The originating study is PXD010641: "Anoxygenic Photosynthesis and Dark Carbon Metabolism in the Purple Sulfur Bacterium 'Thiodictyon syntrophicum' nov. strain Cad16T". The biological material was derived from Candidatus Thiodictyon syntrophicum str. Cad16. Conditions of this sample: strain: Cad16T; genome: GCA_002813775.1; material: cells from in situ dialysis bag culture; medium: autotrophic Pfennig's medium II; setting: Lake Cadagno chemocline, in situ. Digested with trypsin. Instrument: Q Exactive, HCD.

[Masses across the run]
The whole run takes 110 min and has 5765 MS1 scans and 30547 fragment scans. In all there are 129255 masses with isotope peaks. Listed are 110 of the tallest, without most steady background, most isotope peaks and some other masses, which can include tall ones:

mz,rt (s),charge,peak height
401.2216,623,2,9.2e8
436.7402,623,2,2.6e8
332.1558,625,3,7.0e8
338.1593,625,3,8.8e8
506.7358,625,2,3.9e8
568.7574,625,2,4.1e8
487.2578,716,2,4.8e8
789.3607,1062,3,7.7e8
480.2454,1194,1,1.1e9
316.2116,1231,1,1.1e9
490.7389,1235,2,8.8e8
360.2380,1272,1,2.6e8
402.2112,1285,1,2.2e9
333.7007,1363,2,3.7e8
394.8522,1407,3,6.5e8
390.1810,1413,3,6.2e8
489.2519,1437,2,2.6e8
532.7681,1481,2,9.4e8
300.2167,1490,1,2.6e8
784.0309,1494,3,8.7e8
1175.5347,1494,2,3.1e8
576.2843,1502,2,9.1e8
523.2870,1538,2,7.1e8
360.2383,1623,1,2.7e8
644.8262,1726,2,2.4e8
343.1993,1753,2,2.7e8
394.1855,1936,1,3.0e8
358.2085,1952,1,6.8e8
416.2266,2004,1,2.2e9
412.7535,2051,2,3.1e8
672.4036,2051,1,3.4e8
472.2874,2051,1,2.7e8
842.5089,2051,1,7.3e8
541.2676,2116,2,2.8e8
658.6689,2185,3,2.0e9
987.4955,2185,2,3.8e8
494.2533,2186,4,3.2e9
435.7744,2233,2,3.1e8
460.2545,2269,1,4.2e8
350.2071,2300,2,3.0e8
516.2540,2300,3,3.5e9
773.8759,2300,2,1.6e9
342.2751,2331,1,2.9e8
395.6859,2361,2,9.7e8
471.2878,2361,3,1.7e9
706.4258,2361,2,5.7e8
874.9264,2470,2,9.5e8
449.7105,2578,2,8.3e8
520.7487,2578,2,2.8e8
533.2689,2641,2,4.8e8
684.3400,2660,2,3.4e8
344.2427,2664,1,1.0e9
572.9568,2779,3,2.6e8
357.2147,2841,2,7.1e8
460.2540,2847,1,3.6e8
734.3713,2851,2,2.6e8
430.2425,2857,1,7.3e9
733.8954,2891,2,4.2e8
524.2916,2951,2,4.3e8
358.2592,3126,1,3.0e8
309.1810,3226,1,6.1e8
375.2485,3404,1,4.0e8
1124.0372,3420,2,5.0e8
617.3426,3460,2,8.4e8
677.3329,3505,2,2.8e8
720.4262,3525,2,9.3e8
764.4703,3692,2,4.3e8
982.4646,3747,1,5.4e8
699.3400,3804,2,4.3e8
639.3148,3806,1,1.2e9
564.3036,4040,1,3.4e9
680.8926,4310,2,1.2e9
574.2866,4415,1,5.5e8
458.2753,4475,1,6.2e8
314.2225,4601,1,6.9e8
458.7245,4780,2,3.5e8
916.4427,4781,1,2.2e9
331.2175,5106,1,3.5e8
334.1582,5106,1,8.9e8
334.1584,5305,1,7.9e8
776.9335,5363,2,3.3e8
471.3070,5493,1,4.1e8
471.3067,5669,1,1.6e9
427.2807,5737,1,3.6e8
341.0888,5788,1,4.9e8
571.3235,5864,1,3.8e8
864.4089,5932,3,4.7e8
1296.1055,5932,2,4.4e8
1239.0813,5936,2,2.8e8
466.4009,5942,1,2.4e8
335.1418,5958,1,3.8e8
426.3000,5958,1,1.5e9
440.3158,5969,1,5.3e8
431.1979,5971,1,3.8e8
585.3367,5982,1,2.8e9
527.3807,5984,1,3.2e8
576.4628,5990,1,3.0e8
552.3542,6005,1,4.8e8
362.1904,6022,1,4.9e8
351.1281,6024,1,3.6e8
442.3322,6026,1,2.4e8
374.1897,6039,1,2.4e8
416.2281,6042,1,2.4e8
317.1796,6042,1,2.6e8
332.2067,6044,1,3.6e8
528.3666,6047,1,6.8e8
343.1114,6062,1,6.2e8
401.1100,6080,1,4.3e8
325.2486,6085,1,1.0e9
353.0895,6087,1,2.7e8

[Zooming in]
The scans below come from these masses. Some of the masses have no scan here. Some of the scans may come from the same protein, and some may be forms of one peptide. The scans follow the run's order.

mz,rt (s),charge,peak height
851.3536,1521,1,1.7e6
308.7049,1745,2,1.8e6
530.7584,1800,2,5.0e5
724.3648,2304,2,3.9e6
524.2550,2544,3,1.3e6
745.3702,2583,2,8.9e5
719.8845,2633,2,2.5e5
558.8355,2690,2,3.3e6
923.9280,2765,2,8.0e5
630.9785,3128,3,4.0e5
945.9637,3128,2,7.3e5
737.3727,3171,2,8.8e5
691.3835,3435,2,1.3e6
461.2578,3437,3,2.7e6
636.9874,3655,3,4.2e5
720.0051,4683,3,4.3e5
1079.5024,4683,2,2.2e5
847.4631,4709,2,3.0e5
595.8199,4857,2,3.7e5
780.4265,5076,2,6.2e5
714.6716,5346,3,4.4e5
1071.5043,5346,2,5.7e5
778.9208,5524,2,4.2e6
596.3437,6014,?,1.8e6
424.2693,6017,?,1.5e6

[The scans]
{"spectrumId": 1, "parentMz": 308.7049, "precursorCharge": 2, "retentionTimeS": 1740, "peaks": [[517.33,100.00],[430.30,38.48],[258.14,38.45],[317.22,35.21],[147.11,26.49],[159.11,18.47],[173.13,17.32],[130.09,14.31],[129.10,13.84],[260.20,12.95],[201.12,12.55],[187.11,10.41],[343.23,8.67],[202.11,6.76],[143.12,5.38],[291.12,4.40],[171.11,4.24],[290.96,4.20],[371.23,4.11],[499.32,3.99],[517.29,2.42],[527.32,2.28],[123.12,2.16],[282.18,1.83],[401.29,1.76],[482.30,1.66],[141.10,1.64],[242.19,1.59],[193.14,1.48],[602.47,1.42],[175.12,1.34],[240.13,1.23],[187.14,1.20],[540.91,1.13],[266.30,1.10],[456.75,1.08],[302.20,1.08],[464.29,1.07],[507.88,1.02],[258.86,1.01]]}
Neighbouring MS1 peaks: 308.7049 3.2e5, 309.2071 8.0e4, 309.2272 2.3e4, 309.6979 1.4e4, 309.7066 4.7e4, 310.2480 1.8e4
Proposed sequence: unknown

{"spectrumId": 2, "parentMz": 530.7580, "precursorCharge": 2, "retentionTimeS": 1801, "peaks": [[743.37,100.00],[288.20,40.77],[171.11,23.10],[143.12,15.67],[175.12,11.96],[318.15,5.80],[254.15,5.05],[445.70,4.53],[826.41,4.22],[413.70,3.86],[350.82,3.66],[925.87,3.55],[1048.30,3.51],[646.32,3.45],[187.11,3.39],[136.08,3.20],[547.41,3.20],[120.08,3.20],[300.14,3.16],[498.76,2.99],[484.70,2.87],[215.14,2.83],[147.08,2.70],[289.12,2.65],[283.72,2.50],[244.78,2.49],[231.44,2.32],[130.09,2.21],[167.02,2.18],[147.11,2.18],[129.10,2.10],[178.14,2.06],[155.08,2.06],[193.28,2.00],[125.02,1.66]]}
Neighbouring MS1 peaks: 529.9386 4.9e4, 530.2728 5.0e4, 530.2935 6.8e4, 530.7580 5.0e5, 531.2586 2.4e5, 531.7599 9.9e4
Proposed sequence: GLM[Oxidation]PDQDLR
ID confidence: 99%
Alternatives: none
Source protein: Polysaccharide biosynthesis protein (THSYN_28810, A0A2K8UG56, Candidatus Thiodictyon)
Fragment ions: y6 743.37 | y2 288.20 | b2 171.11 | a2 143.12 | y1 175.12 | b3 318.15 | b3-CH4SO 254.15 | y7++ 445.70 | y7-CH4SO++ 413.70 | y5 646.32 | b3-H2O 300.14 | p-CH4SO++ 498.76

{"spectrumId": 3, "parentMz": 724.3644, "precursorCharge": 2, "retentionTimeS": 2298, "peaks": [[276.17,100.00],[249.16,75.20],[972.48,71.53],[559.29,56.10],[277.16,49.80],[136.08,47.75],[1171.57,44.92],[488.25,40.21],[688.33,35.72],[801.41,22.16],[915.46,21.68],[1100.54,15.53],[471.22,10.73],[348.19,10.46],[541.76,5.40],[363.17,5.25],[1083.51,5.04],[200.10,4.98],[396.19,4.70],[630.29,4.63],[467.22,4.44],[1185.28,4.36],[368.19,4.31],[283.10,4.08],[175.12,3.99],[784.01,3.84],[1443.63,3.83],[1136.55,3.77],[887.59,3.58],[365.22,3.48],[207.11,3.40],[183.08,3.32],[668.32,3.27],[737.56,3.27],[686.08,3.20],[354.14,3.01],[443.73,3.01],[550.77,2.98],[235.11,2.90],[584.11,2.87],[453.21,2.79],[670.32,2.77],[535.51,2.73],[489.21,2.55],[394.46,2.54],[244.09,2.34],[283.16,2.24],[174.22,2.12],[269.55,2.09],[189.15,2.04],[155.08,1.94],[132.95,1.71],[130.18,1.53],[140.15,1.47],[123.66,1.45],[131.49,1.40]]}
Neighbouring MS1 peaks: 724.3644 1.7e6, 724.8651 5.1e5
Proposed sequence: IYAQGNLEAPDTR
ID confidence: 99%
Alternatives: none
Source protein: Polysaccharide biosynthesis protein (THSYN_28810, A0A2K8UG56, Candidatus Thiodictyon)
Fragment ions: y2 276.17 | a2 249.16 | y9 972.48 | y5 559.29 | b2 277.16 | imm Y 136.08 | y11 1171.57 | y4 488.25 | y6 688.33 | y7 801.41 | y8 915.46 | y10 1100.54 | y4-NH3 471.22 | b3 348.19 | y10-H2O++ 541.76 | internal-YAQ 363.17 | y10-NH3 1083.51 | internal-AQ 200.10 | b6-NH3 630.29 | y1 175.12 | internal-YA-CO 207.11 | y10++ 550.77 | internal-YA 235.11 | y6-H2O 670.32

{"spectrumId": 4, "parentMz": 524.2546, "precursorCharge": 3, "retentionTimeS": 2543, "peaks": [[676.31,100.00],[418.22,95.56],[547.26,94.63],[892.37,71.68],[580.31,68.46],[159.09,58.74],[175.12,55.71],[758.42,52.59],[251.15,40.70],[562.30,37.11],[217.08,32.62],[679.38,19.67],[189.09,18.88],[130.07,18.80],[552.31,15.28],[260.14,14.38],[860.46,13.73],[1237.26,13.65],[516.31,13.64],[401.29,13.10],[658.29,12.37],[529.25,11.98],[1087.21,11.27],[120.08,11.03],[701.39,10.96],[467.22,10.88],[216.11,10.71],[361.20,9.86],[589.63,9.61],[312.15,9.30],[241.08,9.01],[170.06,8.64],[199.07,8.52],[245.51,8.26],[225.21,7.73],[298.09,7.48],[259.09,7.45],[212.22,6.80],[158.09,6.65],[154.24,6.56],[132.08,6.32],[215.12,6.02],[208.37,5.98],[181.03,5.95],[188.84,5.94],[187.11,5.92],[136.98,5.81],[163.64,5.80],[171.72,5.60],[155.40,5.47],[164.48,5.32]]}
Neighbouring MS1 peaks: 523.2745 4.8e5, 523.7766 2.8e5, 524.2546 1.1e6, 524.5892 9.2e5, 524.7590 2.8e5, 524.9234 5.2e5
Proposed sequence: LHESLVSEEEGWR
ID confidence: 99%
Alternatives: none
Source protein: Polysaccharide biosynthesis protein (THSYN_28810, A0A2K8UG56, Candidatus Thiodictyon)
Fragment ions: y5 676.31 | y3 418.22 | y4 547.26 | y7 892.37 | b5 580.31 | imm W 159.09 | y1 175.12 | b2 251.15 | b5-H2O 562.30 | internal-ES 217.08 | b6 679.38 | internal-ES-CO 189.09 | a5 552.31 | y5-H2O 658.29 | y4-H2O 529.25 | b4 467.22 | y2 361.20 | internal-EE-H2O 241.08 | internal-ES-H2O 199.07 | internal-EE 259.09 | y1-NH3 158.09 | internal-VS 187.11

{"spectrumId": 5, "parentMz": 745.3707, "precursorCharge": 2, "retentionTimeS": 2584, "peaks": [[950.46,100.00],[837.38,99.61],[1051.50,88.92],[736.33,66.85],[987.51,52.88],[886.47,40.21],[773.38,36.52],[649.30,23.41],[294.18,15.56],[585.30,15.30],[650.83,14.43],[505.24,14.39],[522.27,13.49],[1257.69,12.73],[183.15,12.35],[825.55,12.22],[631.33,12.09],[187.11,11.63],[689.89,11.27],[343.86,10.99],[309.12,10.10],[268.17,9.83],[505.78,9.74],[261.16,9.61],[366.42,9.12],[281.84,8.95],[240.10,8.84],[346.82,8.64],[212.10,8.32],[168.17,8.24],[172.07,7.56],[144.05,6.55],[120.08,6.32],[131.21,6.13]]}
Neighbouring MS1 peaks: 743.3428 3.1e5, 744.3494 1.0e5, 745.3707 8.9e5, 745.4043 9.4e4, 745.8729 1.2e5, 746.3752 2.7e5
Proposed sequence: NGGPLTITSPEM[Oxidation]TR
ID confidence: 99%
Alternatives: none
Source protein: Polysaccharide biosynthesis protein (THSYN_28810, A0A2K8UG56, Candidatus Thiodictyon)
Fragment ions: y8 950.46 | y7 837.38 | y9 1051.50 | y6 736.33 | y9-CH4SO 987.51 | y8-CH4SO 886.47 | y7-CH4SO 773.38 | y5 649.30 | y5-CH4SO 585.30 | y12-H2O++ 650.83 | b6-H2O 522.27 | y11++ 631.33 | b4-NH3 309.12 | internal-GPL 268.17 | internal-GGP 212.10 | b2 172.07

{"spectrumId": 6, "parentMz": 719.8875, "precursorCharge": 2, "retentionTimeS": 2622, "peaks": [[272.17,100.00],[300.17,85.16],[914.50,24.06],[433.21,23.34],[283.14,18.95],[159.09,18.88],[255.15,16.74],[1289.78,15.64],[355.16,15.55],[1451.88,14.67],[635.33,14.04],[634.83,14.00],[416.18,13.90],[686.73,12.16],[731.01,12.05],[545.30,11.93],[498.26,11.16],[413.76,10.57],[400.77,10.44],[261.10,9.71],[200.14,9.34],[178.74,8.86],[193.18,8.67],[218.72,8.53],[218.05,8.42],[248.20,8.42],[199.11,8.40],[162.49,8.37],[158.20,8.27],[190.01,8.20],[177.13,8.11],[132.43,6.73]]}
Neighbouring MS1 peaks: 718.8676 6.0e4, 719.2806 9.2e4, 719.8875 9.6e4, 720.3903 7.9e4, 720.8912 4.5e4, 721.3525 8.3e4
Proposed sequence: none found

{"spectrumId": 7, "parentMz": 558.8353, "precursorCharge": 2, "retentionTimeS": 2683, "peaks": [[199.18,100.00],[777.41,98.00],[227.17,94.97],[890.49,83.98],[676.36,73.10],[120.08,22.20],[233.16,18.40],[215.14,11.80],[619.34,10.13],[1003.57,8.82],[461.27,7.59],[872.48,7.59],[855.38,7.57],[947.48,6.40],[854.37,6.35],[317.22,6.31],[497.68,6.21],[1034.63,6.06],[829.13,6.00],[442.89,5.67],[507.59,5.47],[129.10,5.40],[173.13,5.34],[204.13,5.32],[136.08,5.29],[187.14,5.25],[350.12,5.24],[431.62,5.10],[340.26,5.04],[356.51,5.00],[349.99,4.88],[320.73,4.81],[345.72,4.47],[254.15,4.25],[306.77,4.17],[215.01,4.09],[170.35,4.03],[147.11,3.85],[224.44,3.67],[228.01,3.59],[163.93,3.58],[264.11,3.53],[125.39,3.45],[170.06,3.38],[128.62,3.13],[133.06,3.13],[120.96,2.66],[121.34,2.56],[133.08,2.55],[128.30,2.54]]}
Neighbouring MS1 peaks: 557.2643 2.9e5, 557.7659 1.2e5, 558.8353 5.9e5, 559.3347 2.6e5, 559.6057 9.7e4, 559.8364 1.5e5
Proposed sequence: ILITGGTGSLGK
ID confidence: 99%
Alternatives: none
Source protein: Polysaccharide biosynthesis protein (THSYN_28810, A0A2K8UG56, Candidatus Thiodictyon)
Fragment ions: a2 199.18 | y9 777.41 | b2 227.17 | y10 890.49 | y8 676.36 | internal-IT 215.14 | y7 619.34 | y11 1003.57 | y5 461.27 | y10-H2O 872.48 | y3 317.22 | y1-H2O 129.10 | y2 204.13 | internal-IT-CO 187.14 | b3 340.26 | y1 147.11

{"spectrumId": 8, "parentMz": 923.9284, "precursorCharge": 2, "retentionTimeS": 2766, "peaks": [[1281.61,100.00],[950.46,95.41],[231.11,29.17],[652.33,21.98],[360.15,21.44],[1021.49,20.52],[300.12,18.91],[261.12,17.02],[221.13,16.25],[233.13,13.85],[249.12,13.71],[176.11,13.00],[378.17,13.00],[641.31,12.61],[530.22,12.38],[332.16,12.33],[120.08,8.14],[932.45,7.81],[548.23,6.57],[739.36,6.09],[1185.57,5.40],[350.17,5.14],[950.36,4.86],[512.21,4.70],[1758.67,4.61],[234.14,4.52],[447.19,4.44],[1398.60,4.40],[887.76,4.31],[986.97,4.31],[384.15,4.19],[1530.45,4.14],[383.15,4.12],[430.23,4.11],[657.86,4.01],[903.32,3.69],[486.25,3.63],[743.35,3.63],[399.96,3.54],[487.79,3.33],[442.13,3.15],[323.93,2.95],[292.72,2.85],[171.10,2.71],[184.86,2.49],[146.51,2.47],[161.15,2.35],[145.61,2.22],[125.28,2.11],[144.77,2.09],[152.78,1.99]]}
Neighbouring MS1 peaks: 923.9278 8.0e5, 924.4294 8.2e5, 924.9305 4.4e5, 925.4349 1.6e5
Proposed sequence: FTESTPYAPNSPYSASK
ID confidence: 99%
Alternatives: none
Source protein: dTDP-glucose 4,6-dehydratase (THSYN_05910, A0A2K8U4M2, Candidatus Thiodictyon)
Fragment ions: y12 1281.61 | y9 950.46 | b2-H2O 231.11 | y6 652.33 | b3-H2O 360.15 | y10 1021.49 | internal-PY 261.12 | a2 221.13 | internal-PY-CO 233.13 | b2 249.12 | b3 378.17 | y12++ 641.31 | internal-PYA 332.16 | imm F 120.08 | y9-H2O 932.45 | b5-H2O 548.23 | y7 739.36 | a3 350.17 | y2 234.14 | b4-H2O 447.19

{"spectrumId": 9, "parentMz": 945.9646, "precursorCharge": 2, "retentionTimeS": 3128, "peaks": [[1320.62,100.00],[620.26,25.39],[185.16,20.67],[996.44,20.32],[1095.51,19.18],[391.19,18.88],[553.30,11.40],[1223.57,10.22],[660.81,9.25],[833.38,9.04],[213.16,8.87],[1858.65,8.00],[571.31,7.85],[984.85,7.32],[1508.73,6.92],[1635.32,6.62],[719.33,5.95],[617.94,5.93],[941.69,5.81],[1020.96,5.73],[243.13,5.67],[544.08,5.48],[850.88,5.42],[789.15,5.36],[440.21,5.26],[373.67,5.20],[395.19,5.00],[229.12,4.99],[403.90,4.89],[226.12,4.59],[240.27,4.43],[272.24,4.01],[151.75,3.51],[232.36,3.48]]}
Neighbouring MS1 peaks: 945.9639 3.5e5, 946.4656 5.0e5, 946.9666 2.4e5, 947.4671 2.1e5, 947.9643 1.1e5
Proposed sequence: VLEAGTPGAVYNVGGDSER
ID confidence: 99%
Alternatives: none
Source protein: dTDP-glucose 4,6-dehydratase (THSYN_05910, A0A2K8U4M2, Candidatus Thiodictyon)
Fragment ions: y13 1320.62 | y6 620.26 | a2 185.16 | y9 996.44 | y10 1095.51 | y3 391.19 | b6-H2O 553.30 | y12 1223.57 | y13++ 660.81 | y8 833.38 | b2 213.16 | b6 571.31 | y7 719.33 | internal-LE 243.13 | internal-PGA 226.12

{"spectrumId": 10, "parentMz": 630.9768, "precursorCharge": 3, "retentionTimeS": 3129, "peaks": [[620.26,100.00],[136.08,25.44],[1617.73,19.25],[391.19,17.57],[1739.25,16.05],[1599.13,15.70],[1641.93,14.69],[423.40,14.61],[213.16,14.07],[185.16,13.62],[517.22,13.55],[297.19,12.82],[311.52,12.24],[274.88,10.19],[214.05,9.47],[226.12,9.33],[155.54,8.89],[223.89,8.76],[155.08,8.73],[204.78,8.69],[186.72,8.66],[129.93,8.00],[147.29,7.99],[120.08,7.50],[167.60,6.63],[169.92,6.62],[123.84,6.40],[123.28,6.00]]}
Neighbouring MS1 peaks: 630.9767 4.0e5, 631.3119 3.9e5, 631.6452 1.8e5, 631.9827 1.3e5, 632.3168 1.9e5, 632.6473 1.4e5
Same neutral mass as scan 9, at another charge and at about the same time. Shared peaks include scan 9's b2, y3 and y6.
Proposed sequence: VLEAGTPGAVYNVGGDSER
ID confidence: 60%
Alternatives: other, 40%
Source protein: dTDP-glucose 4,6-dehydratase (THSYN_05910, A0A2K8U4M2, Candidatus Thiodictyon), if the peptide is right
Fragment ions: y6 620.26 | imm Y 136.08 | y3 391.19 | b2 213.16 | a2 185.16 | internal-PGA 226.12 | internal-PG 155.08

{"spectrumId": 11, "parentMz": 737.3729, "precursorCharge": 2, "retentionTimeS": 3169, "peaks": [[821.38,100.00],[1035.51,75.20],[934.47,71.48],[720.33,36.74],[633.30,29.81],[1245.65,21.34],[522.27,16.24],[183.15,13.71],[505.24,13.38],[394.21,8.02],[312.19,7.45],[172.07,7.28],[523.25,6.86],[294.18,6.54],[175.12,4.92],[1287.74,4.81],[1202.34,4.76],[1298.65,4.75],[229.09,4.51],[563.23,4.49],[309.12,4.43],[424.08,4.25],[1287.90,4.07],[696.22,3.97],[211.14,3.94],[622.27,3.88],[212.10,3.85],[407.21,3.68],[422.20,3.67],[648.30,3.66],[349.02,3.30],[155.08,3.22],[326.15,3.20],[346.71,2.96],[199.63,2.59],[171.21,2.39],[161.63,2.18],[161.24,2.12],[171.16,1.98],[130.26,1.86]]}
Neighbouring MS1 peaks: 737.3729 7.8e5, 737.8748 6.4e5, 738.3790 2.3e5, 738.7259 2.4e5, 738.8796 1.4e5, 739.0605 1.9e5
Compared with scan 5, the neutral mass is about 16.00 Da lighter. Recurring here: that scan's b2. Moved by the same mass: that scan's y5 to 633.30, y6 to 720.33, y7 to 821.38, y8 to 934.47, y9 to 1035.51.
Proposed sequence: NGGPLTITSPEMTR
ID confidence: 99%
Alternatives: none
Source protein: Polysaccharide biosynthesis protein (THSYN_28810, A0A2K8UG56, Candidatus Thiodictyon)
Fragment ions: y7 821.38 | y9 1035.51 | y8 934.47 | y6 720.33 | y5 633.30 | y11 1245.65 | b6-H2O 522.27 | internal-PL-CO 183.15 | internal-PLT 312.19 | b2 172.07 | b6-NH3 523.25 | internal-PLT-H2O 294.18 | y1 175.12 | b3 229.09 | b4-NH3 309.12 | internal-PL 211.14 | internal-GGP 212.10 | y3 407.21 | b5-NH3 422.20 | internal-GP 155.08 | b4 326.15

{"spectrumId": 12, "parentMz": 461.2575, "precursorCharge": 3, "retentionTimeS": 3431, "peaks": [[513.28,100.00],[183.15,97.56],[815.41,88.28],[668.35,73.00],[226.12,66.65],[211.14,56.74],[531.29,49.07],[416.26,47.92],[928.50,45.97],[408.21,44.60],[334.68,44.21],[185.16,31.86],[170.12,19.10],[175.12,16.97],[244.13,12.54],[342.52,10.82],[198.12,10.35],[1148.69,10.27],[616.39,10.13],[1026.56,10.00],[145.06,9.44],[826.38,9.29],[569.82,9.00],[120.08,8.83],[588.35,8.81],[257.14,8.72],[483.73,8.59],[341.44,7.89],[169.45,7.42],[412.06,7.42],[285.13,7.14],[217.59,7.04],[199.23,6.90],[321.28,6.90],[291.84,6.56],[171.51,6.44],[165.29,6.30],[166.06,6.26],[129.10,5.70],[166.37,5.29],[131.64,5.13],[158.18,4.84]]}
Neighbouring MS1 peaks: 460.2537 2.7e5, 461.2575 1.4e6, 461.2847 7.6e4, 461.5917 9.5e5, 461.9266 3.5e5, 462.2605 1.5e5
Proposed sequence: GSVIPLFHDQIR
ID confidence: 99%
Alternatives: none
Source protein: Polysaccharide biosynthesis protein (THSYN_28810, A0A2K8UG56, Candidatus Thiodictyon)
Fragment ions: y8++ 513.28 | internal-IP-CO 183.15 | y6 815.41 | y5 668.35 | b3-H2O 226.12 | internal-IP 211.14 | y4 531.29 | y3 416.26 | y7 928.50 | y6++ 408.21 | y5++ 334.68 | y1 175.12 | b3 244.13 | b2 145.06 | y9++ 569.82 | imm F 120.08 | y4-H2O++ 257.14 | internal-FH 285.13

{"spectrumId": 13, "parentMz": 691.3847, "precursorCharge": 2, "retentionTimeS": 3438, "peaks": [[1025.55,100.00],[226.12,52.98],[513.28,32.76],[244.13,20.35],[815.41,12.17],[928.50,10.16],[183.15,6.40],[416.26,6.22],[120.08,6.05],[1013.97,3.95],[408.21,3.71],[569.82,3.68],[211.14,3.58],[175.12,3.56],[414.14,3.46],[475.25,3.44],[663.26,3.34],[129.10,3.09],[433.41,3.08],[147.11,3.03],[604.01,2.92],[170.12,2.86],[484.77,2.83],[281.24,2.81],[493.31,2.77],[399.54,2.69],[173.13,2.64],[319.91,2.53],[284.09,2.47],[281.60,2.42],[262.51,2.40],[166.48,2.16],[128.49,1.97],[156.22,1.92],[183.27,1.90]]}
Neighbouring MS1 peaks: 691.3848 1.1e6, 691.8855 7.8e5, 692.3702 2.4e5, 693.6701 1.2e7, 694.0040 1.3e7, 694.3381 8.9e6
The same neutral mass as scan 12, at another charge and at about the same time. Shared peaks include that scan's b3, y1, y3, y6, y6++, y7, y8++ and y9++.
Proposed sequence: GSVIPLFHDQIR
ID confidence: 99%
Alternatives: none
Source protein: Polysaccharide biosynthesis protein (THSYN_28810, A0A2K8UG56, Candidatus Thiodictyon)
Fragment ions: y8 1025.55 | b3-H2O 226.12 | y8++ 513.28 | b3 244.13 | y6 815.41 | y7 928.50 | internal-IP-CO 183.15 | y3 416.26 | imm F 120.08 | y6++ 408.21 | y9++ 569.82 | internal-IP 211.14 | y1 175.12

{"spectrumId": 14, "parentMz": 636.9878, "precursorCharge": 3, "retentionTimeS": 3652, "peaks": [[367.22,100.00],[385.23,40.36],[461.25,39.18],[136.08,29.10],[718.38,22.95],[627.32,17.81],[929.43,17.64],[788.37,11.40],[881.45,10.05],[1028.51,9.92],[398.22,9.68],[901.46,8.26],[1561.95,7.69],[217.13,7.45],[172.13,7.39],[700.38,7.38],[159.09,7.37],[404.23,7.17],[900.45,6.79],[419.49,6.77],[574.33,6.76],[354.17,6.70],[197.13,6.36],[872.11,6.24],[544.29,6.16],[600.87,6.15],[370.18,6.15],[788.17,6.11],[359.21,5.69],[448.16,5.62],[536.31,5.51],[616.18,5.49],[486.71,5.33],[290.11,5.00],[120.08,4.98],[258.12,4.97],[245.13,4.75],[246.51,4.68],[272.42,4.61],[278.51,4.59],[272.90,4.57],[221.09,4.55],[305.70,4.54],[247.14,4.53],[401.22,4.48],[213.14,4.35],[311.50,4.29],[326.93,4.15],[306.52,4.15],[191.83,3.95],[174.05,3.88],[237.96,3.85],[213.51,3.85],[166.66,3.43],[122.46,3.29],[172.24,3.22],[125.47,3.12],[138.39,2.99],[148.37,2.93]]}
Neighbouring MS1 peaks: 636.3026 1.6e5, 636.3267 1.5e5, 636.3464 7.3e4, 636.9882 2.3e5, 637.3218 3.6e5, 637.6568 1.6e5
Proposed sequence: FLHVSTDEVYGSLGATGR
ID confidence: 90%
Alternatives: none
Source protein: dTDP-glucose 4,6-dehydratase (THSYN_05910, A0A2K8U4M2, Candidatus Thiodictyon)
Fragment ions: y5 461.25 | imm Y 136.08 | y8 718.38 | b8 929.43 | y9 881.45 | b9 1028.51 | b3 398.22 | y8-H2O 700.38 | y4 404.23 | y6 574.33 | imm F 120.08

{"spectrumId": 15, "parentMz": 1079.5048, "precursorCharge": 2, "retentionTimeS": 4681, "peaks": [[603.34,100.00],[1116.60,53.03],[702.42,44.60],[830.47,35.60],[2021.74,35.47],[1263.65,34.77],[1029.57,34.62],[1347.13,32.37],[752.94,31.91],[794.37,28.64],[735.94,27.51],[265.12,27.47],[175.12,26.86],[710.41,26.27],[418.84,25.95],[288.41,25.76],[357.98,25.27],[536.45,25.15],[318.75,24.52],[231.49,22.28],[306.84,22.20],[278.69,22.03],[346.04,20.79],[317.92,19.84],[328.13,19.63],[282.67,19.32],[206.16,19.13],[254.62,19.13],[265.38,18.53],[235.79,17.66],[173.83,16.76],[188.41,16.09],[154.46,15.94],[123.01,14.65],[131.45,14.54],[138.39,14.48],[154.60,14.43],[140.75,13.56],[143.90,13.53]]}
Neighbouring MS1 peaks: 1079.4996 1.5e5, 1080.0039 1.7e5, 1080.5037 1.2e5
Proposed sequence: EYTSADDLM[Oxidation]SAQQVSDLLR
ID confidence: 90%
Alternatives: none
Source protein: Polysaccharide biosynthesis protein (THSYN_28810, A0A2K8UG56, Candidatus Thiodictyon)
Fragment ions: y5 603.34 | y10 1116.60 | y6 702.42 | y7 830.47 | y11 1263.65 | y9 1029.57 | a2 265.12 | y1 175.12

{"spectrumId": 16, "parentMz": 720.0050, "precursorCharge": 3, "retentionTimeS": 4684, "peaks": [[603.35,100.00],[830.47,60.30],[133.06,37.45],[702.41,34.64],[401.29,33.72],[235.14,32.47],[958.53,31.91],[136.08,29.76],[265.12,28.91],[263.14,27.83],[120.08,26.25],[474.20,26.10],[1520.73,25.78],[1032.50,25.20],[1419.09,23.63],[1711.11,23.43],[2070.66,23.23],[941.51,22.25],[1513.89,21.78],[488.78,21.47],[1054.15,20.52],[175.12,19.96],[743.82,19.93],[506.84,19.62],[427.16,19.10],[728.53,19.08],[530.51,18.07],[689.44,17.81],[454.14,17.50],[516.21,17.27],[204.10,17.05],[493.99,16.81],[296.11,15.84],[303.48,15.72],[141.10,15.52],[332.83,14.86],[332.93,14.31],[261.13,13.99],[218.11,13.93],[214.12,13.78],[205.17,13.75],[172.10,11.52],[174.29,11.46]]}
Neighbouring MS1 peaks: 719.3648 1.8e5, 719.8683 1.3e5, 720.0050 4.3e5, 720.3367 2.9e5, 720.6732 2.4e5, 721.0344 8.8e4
The same neutral mass as scan 15, in a different charge state and at about the same time. The peaks in common include scan 15's y1, y5, y6 and y7.
Proposed sequence: EYTSADDLM[Oxidation]SAQQVSDLLR
ID confidence: 90%
Alternatives: none
Source protein: Polysaccharide biosynthesis protein (THSYN_28810, A0A2K8UG56, Candidatus Thiodictyon)
Fragment ions: y5 603.35 | y7 830.47 | y6 702.41 | y3 401.29 | y8 958.53 | imm Y 136.08 | a2 265.12 | y8-NH3 941.51 | y1 175.12

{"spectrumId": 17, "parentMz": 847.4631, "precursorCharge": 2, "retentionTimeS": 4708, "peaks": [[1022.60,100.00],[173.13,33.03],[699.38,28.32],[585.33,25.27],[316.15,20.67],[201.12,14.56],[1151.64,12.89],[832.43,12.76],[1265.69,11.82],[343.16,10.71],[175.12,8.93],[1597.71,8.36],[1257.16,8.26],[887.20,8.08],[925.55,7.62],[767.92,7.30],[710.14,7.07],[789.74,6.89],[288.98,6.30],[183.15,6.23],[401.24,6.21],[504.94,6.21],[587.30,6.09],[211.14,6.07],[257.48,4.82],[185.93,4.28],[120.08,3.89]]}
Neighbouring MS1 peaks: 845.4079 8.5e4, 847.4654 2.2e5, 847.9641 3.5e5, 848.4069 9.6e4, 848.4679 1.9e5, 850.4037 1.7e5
Proposed sequence: TVDLNEPLLNPIEAR
ID confidence: 99%
Alternatives: none
Source protein: DUF480 domain-containing protein (THSYN_10420, A0A2K8U6X2, Candidatus Thiodictyon)
Fragment ions: y9 1022.60 | a2 173.13 | y6 699.38 | y5 585.33 | b3 316.15 | b2 201.12 | y10 1151.64 | y11 1265.69 | internal-DLN 343.16 | y1 175.12 | y8 925.55 | internal-PL-CO 183.15 | internal-PL 211.14

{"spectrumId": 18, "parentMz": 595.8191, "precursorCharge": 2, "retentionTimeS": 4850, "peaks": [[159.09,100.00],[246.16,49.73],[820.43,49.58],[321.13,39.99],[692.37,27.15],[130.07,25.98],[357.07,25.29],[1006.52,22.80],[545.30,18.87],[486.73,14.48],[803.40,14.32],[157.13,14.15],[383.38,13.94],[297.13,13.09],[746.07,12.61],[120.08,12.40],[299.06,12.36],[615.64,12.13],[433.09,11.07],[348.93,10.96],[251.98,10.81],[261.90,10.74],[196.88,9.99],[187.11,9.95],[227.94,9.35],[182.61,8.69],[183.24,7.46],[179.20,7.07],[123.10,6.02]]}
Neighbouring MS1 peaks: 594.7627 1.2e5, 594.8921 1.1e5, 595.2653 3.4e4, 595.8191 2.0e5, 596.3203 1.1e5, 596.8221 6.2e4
Proposed sequence: ALWQFIADAR
ID confidence: 99%
Alternatives: none
Source protein: Protein translocase subunit SecE (secE, A0A2K8U4K2, Candidatus Thiodictyon)
Fragment ions: imm W 159.09 | y2 246.16 | y7 820.43 | y6 692.37 | y8 1006.52 | y5 545.30 | y7-NH3 803.40 | a2 157.13 | imm F 120.08

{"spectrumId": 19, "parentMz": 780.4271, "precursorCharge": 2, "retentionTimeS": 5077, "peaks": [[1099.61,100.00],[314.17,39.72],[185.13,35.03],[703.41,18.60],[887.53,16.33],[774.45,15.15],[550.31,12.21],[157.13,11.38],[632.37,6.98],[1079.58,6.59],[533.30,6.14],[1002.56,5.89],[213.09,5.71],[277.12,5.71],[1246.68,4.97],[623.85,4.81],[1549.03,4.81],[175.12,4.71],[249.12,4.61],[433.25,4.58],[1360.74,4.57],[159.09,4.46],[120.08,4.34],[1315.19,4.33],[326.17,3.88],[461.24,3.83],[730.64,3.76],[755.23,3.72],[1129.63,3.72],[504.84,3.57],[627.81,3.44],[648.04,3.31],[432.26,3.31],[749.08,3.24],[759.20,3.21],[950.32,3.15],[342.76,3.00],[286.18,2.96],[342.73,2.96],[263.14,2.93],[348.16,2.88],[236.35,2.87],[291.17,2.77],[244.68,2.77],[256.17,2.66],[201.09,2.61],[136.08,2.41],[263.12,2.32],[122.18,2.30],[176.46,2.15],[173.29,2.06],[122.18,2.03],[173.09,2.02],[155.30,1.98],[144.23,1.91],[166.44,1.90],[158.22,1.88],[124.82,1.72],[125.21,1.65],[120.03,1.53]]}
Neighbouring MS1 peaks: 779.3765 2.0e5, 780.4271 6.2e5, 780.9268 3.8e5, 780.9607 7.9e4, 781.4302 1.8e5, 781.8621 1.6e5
Proposed sequence: LAEFPDLAAVTGTVR
ID confidence: 99%
Alternatives: none
Source protein: DUF480 domain-containing protein (THSYN_10420, A0A2K8U6X2, Candidatus Thiodictyon)
Fragment ions: y11 1099.61 | b3 314.17 | b2 185.13 | y7 703.41 | y9 887.53 | y8 774.45 | y11++ 550.31 | a2 157.13 | y6 632.37 | y5 533.30 | y10 1002.56 | internal-PD 213.09 | internal-EF 277.12 | y12 1246.68 | y12++ 623.85 | y1 175.12 | internal-EF-CO 249.12 | a4 433.25 | imm F 120.08 | internal-PDL 326.17 | b4 461.24 | y4 432.26 | a3 286.18 | internal-AEF 348.16 | internal-LAA 256.17 | internal-AE 201.09 | internal-AE-CO 173.09

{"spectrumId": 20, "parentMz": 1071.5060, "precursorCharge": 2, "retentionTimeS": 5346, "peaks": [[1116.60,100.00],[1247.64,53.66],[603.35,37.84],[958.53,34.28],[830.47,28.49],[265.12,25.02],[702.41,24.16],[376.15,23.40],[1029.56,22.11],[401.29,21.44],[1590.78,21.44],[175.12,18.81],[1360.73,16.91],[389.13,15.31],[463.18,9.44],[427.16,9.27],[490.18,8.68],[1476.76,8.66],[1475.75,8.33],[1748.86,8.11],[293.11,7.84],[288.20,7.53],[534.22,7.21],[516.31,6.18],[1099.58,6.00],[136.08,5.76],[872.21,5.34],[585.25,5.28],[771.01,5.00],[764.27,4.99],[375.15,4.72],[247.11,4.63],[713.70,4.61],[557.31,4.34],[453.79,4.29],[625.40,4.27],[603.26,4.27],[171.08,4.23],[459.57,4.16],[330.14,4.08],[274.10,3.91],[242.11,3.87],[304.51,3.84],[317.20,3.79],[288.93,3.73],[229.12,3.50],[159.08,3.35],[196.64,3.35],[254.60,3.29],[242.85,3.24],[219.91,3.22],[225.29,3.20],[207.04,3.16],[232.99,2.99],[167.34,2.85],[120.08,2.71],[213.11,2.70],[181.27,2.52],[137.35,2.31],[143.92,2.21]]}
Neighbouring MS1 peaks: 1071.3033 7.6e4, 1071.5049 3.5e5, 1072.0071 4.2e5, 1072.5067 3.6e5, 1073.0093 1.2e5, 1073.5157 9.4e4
Compared with scan 16, this peptide measures about 16.00 Da lighter. The peaks in common include scan 16's y1, y3, y5, y6, y7 and y8.
Proposed sequence: EYTSADDLMSAQQVSDLLR
ID confidence: 99%
Alternatives: none
Source protein: Polysaccharide biosynthesis protein (THSYN_28810, A0A2K8UG56, Candidatus Thiodictyon)
Fragment ions: y10 1116.60 | y11 1247.64 | y5 603.35 | y8 958.53 | y7 830.47 | a2 265.12 | y6 702.41 | b3-H2O 376.15 | y9 1029.56 | y3 401.29 | y14 1590.78 | y1 175.12 | y12 1360.73 | internal-SADD 389.13 | b4-H2O 463.18 | y13 M+1 1476.76 | y13 1475.75 | y16 1748.86 | b2 293.11 | y2 288.20 | b5-H2O 534.22 | y4 516.31 | y10-NH3 1099.58 | imm Y 136.08 | b7-H2O 764.27 | internal-TSAD 375.15 | internal-SAD 274.10 | internal-DL 229.12 | internal-SA 159.08

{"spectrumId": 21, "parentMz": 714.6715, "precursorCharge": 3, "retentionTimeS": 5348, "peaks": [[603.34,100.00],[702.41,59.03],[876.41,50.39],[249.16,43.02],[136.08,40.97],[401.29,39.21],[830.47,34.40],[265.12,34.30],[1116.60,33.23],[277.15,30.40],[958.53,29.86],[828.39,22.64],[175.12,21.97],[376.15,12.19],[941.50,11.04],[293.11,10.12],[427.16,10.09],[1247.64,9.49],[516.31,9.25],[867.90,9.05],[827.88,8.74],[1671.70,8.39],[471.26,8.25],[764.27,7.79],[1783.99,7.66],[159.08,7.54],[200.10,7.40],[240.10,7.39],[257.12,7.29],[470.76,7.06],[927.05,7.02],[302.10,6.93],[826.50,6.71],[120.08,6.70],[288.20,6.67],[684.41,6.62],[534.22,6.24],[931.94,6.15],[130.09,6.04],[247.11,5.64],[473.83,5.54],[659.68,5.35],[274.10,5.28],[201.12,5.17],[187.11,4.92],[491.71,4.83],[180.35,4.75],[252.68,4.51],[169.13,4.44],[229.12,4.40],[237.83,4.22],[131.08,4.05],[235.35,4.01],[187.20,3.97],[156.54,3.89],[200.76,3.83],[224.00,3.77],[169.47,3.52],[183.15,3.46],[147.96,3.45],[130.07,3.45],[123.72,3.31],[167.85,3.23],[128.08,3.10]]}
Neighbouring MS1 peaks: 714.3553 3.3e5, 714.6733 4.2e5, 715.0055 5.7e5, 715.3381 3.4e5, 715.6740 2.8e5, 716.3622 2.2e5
The same neutral mass as scan 20, in a different charge state and at about the same time. Recurring here: scan 20's y3, y4, y5, y6, y7, y8, y10 and y11.
Proposed sequence: EYTSADDLMSAQQVSDLLR
ID confidence: 99%
Alternatives: none
Source protein: Polysaccharide biosynthesis protein (THSYN_28810, A0A2K8UG56, Candidatus Thiodictyon)
Fragment ions: y5 603.34 | y6 702.41 | imm Y 136.08 | y3 401.29 | y7 830.47 | a2 265.12 | y10 1116.60 | y8 958.53 | y1 175.12 | b3-H2O 376.15 | y8-NH3 941.50 | b2 293.11 | y11 1247.64 | y4 516.31 | y8-NH3++ 471.26 | b7-H2O 764.27 | internal-SA 159.08 | internal-AQ 200.10 | internal-QQ 257.12 | y8-H2O++ 470.76 | internal-ADD 302.10 | y2 288.20 | y6-H2O 684.41 | b5-H2O 534.22 | internal-SAD 274.10 | internal-DL-CO 201.12 | internal-VS 187.11 | internal-DL 229.12 | internal-SA-CO 131.08

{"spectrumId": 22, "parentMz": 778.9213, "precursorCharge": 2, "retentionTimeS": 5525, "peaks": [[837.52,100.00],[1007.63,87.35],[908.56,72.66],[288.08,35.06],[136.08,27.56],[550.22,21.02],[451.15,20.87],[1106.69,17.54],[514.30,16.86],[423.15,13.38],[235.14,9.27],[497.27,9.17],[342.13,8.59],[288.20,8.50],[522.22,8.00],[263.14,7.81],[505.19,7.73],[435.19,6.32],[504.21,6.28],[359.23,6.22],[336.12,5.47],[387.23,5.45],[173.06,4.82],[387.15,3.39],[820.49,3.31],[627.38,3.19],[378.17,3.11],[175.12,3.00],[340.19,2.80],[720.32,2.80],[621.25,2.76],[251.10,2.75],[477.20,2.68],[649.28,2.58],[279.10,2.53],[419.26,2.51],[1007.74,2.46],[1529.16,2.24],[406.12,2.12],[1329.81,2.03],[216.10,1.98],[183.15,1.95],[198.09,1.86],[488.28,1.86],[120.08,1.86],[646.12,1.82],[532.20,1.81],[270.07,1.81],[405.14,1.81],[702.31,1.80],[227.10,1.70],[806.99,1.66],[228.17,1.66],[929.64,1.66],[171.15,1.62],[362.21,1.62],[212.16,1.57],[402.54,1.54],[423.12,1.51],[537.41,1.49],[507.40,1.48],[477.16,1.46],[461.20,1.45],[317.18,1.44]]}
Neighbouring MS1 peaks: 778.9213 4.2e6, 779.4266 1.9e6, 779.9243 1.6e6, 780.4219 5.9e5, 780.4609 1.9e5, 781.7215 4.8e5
Proposed sequence: DGDYVVAPILPELR
ID confidence: 99%
Alternatives: none
Source protein: Polysaccharide biosynthesis protein (THSYN_28810, A0A2K8UG56, Candidatus Thiodictyon)
Fragment ions: y7 837.52 | y9 1007.63 | y8 908.56 | b3 288.08 | imm Y 136.08 | b5 550.22 | b4 451.15 | y10 1106.69 | y4 514.30 | a4 423.15 | internal-YV-CO 235.14 | y4-NH3 497.27 | y2 288.20 | a5 522.22 | internal-YV 263.14 | internal-GDYV 435.19 | internal-GDY 336.12 | b2 173.06 | y7-NH3 820.49 | y5 627.38 | internal-DYV 378.17 | y1 175.12 | internal-LPE 340.19 | b7 720.32 | internal-DY-CO 251.10 | b6 649.28 | internal-DY 279.10 | y7++ 419.26 | b5-H2O 532.20 | b3-H2O 270.07 | b7-H2O 702.31 | internal-PE 227.10 | internal-YVV 362.21

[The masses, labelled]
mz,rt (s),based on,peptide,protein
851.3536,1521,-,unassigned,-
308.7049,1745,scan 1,unassigned,-
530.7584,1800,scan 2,GLM[Oxidation]PDQDLR,Polysaccharide biosynthesis protein (A0A2K8UG56)
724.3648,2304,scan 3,IYAQGNLEAPDTR,Polysaccharide biosynthesis protein (A0A2K8UG56)
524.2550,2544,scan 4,LHESLVSEEEGWR,Polysaccharide biosynthesis protein (A0A2K8UG56)
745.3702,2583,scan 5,NGGPLTITSPEM[Oxidation]TR,Polysaccharide biosynthesis protein (A0A2K8UG56)
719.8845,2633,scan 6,unassigned,-
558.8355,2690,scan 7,ILITGGTGSLGK,Polysaccharide biosynthesis protein (A0A2K8UG56)
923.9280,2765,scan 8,FTESTPYAPNSPYSASK,"dTDP-glucose 4,6-dehydratase (A0A2K8U4M2)"
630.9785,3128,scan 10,VLEAGTPGAVYNVGGDSER (uncertain),"dTDP-glucose 4,6-dehydratase (A0A2K8U4M2), if the peptide is right"
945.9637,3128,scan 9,VLEAGTPGAVYNVGGDSER,"dTDP-glucose 4,6-dehydratase (A0A2K8U4M2)"
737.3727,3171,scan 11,NGGPLTITSPEMTR,Polysaccharide biosynthesis protein (A0A2K8UG56)
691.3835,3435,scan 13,GSVIPLFHDQIR,Polysaccharide biosynthesis protein (A0A2K8UG56)
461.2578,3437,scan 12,GSVIPLFHDQIR,Polysaccharide biosynthesis protein (A0A2K8UG56)
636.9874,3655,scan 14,FLHVSTDEVYGSLGATGR,"dTDP-glucose 4,6-dehydratase (A0A2K8U4M2)"
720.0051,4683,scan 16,EYTSADDLM[Oxidation]SAQQVSDLLR,Polysaccharide biosynthesis protein (A0A2K8UG56)
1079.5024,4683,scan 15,EYTSADDLM[Oxidation]SAQQVSDLLR,Polysaccharide biosynthesis protein (A0A2K8UG56)
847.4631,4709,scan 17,TVDLNEPLLNPIEAR,DUF480 domain-containing protein (A0A2K8U6X2)
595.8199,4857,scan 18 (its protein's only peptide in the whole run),ALWQFIADAR,secE (rests on one peptide)
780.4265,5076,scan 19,LAEFPDLAAVTGTVR,DUF480 domain-containing protein (A0A2K8U6X2)
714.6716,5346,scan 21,EYTSADDLMSAQQVSDLLR,Polysaccharide biosynthesis protein (A0A2K8UG56)
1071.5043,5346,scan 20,EYTSADDLMSAQQVSDLLR,Polysaccharide biosynthesis protein (A0A2K8UG56)
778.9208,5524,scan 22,DGDYVVAPILPELR,Polysaccharide biosynthesis protein (A0A2K8UG56)
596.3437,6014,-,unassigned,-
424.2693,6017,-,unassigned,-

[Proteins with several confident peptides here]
- Scans 2, 3, 4, 5, 7, 11, 12, 13, 15, 16, 20, 21 and 22: 8 peptides of Polysaccharide biosynthesis protein (THSYN_28810, A0A2K8UG56, Candidatus Thiodictyon). These scans cover residues 9-20, 165-177, 191-216, 276-288, 293-306, 320-338 and 341-349 of its 356 residues.
- Scans 8, 9 and 14: 3 peptides of dTDP-glucose 4,6-dehydratase (THSYN_05910, A0A2K8U4M2, Candidatus Thiodictyon). These scans cover residues 129-163 and 238-256 of its 352 residues. Scan 10 may belong here too.
- Scans 17 and 19: 2 peptides of DUF480 domain-containing protein (THSYN_10420, A0A2K8U6X2, Candidatus Thiodictyon). These scans cover residues 2-16 and 123-137 of its 228 residues.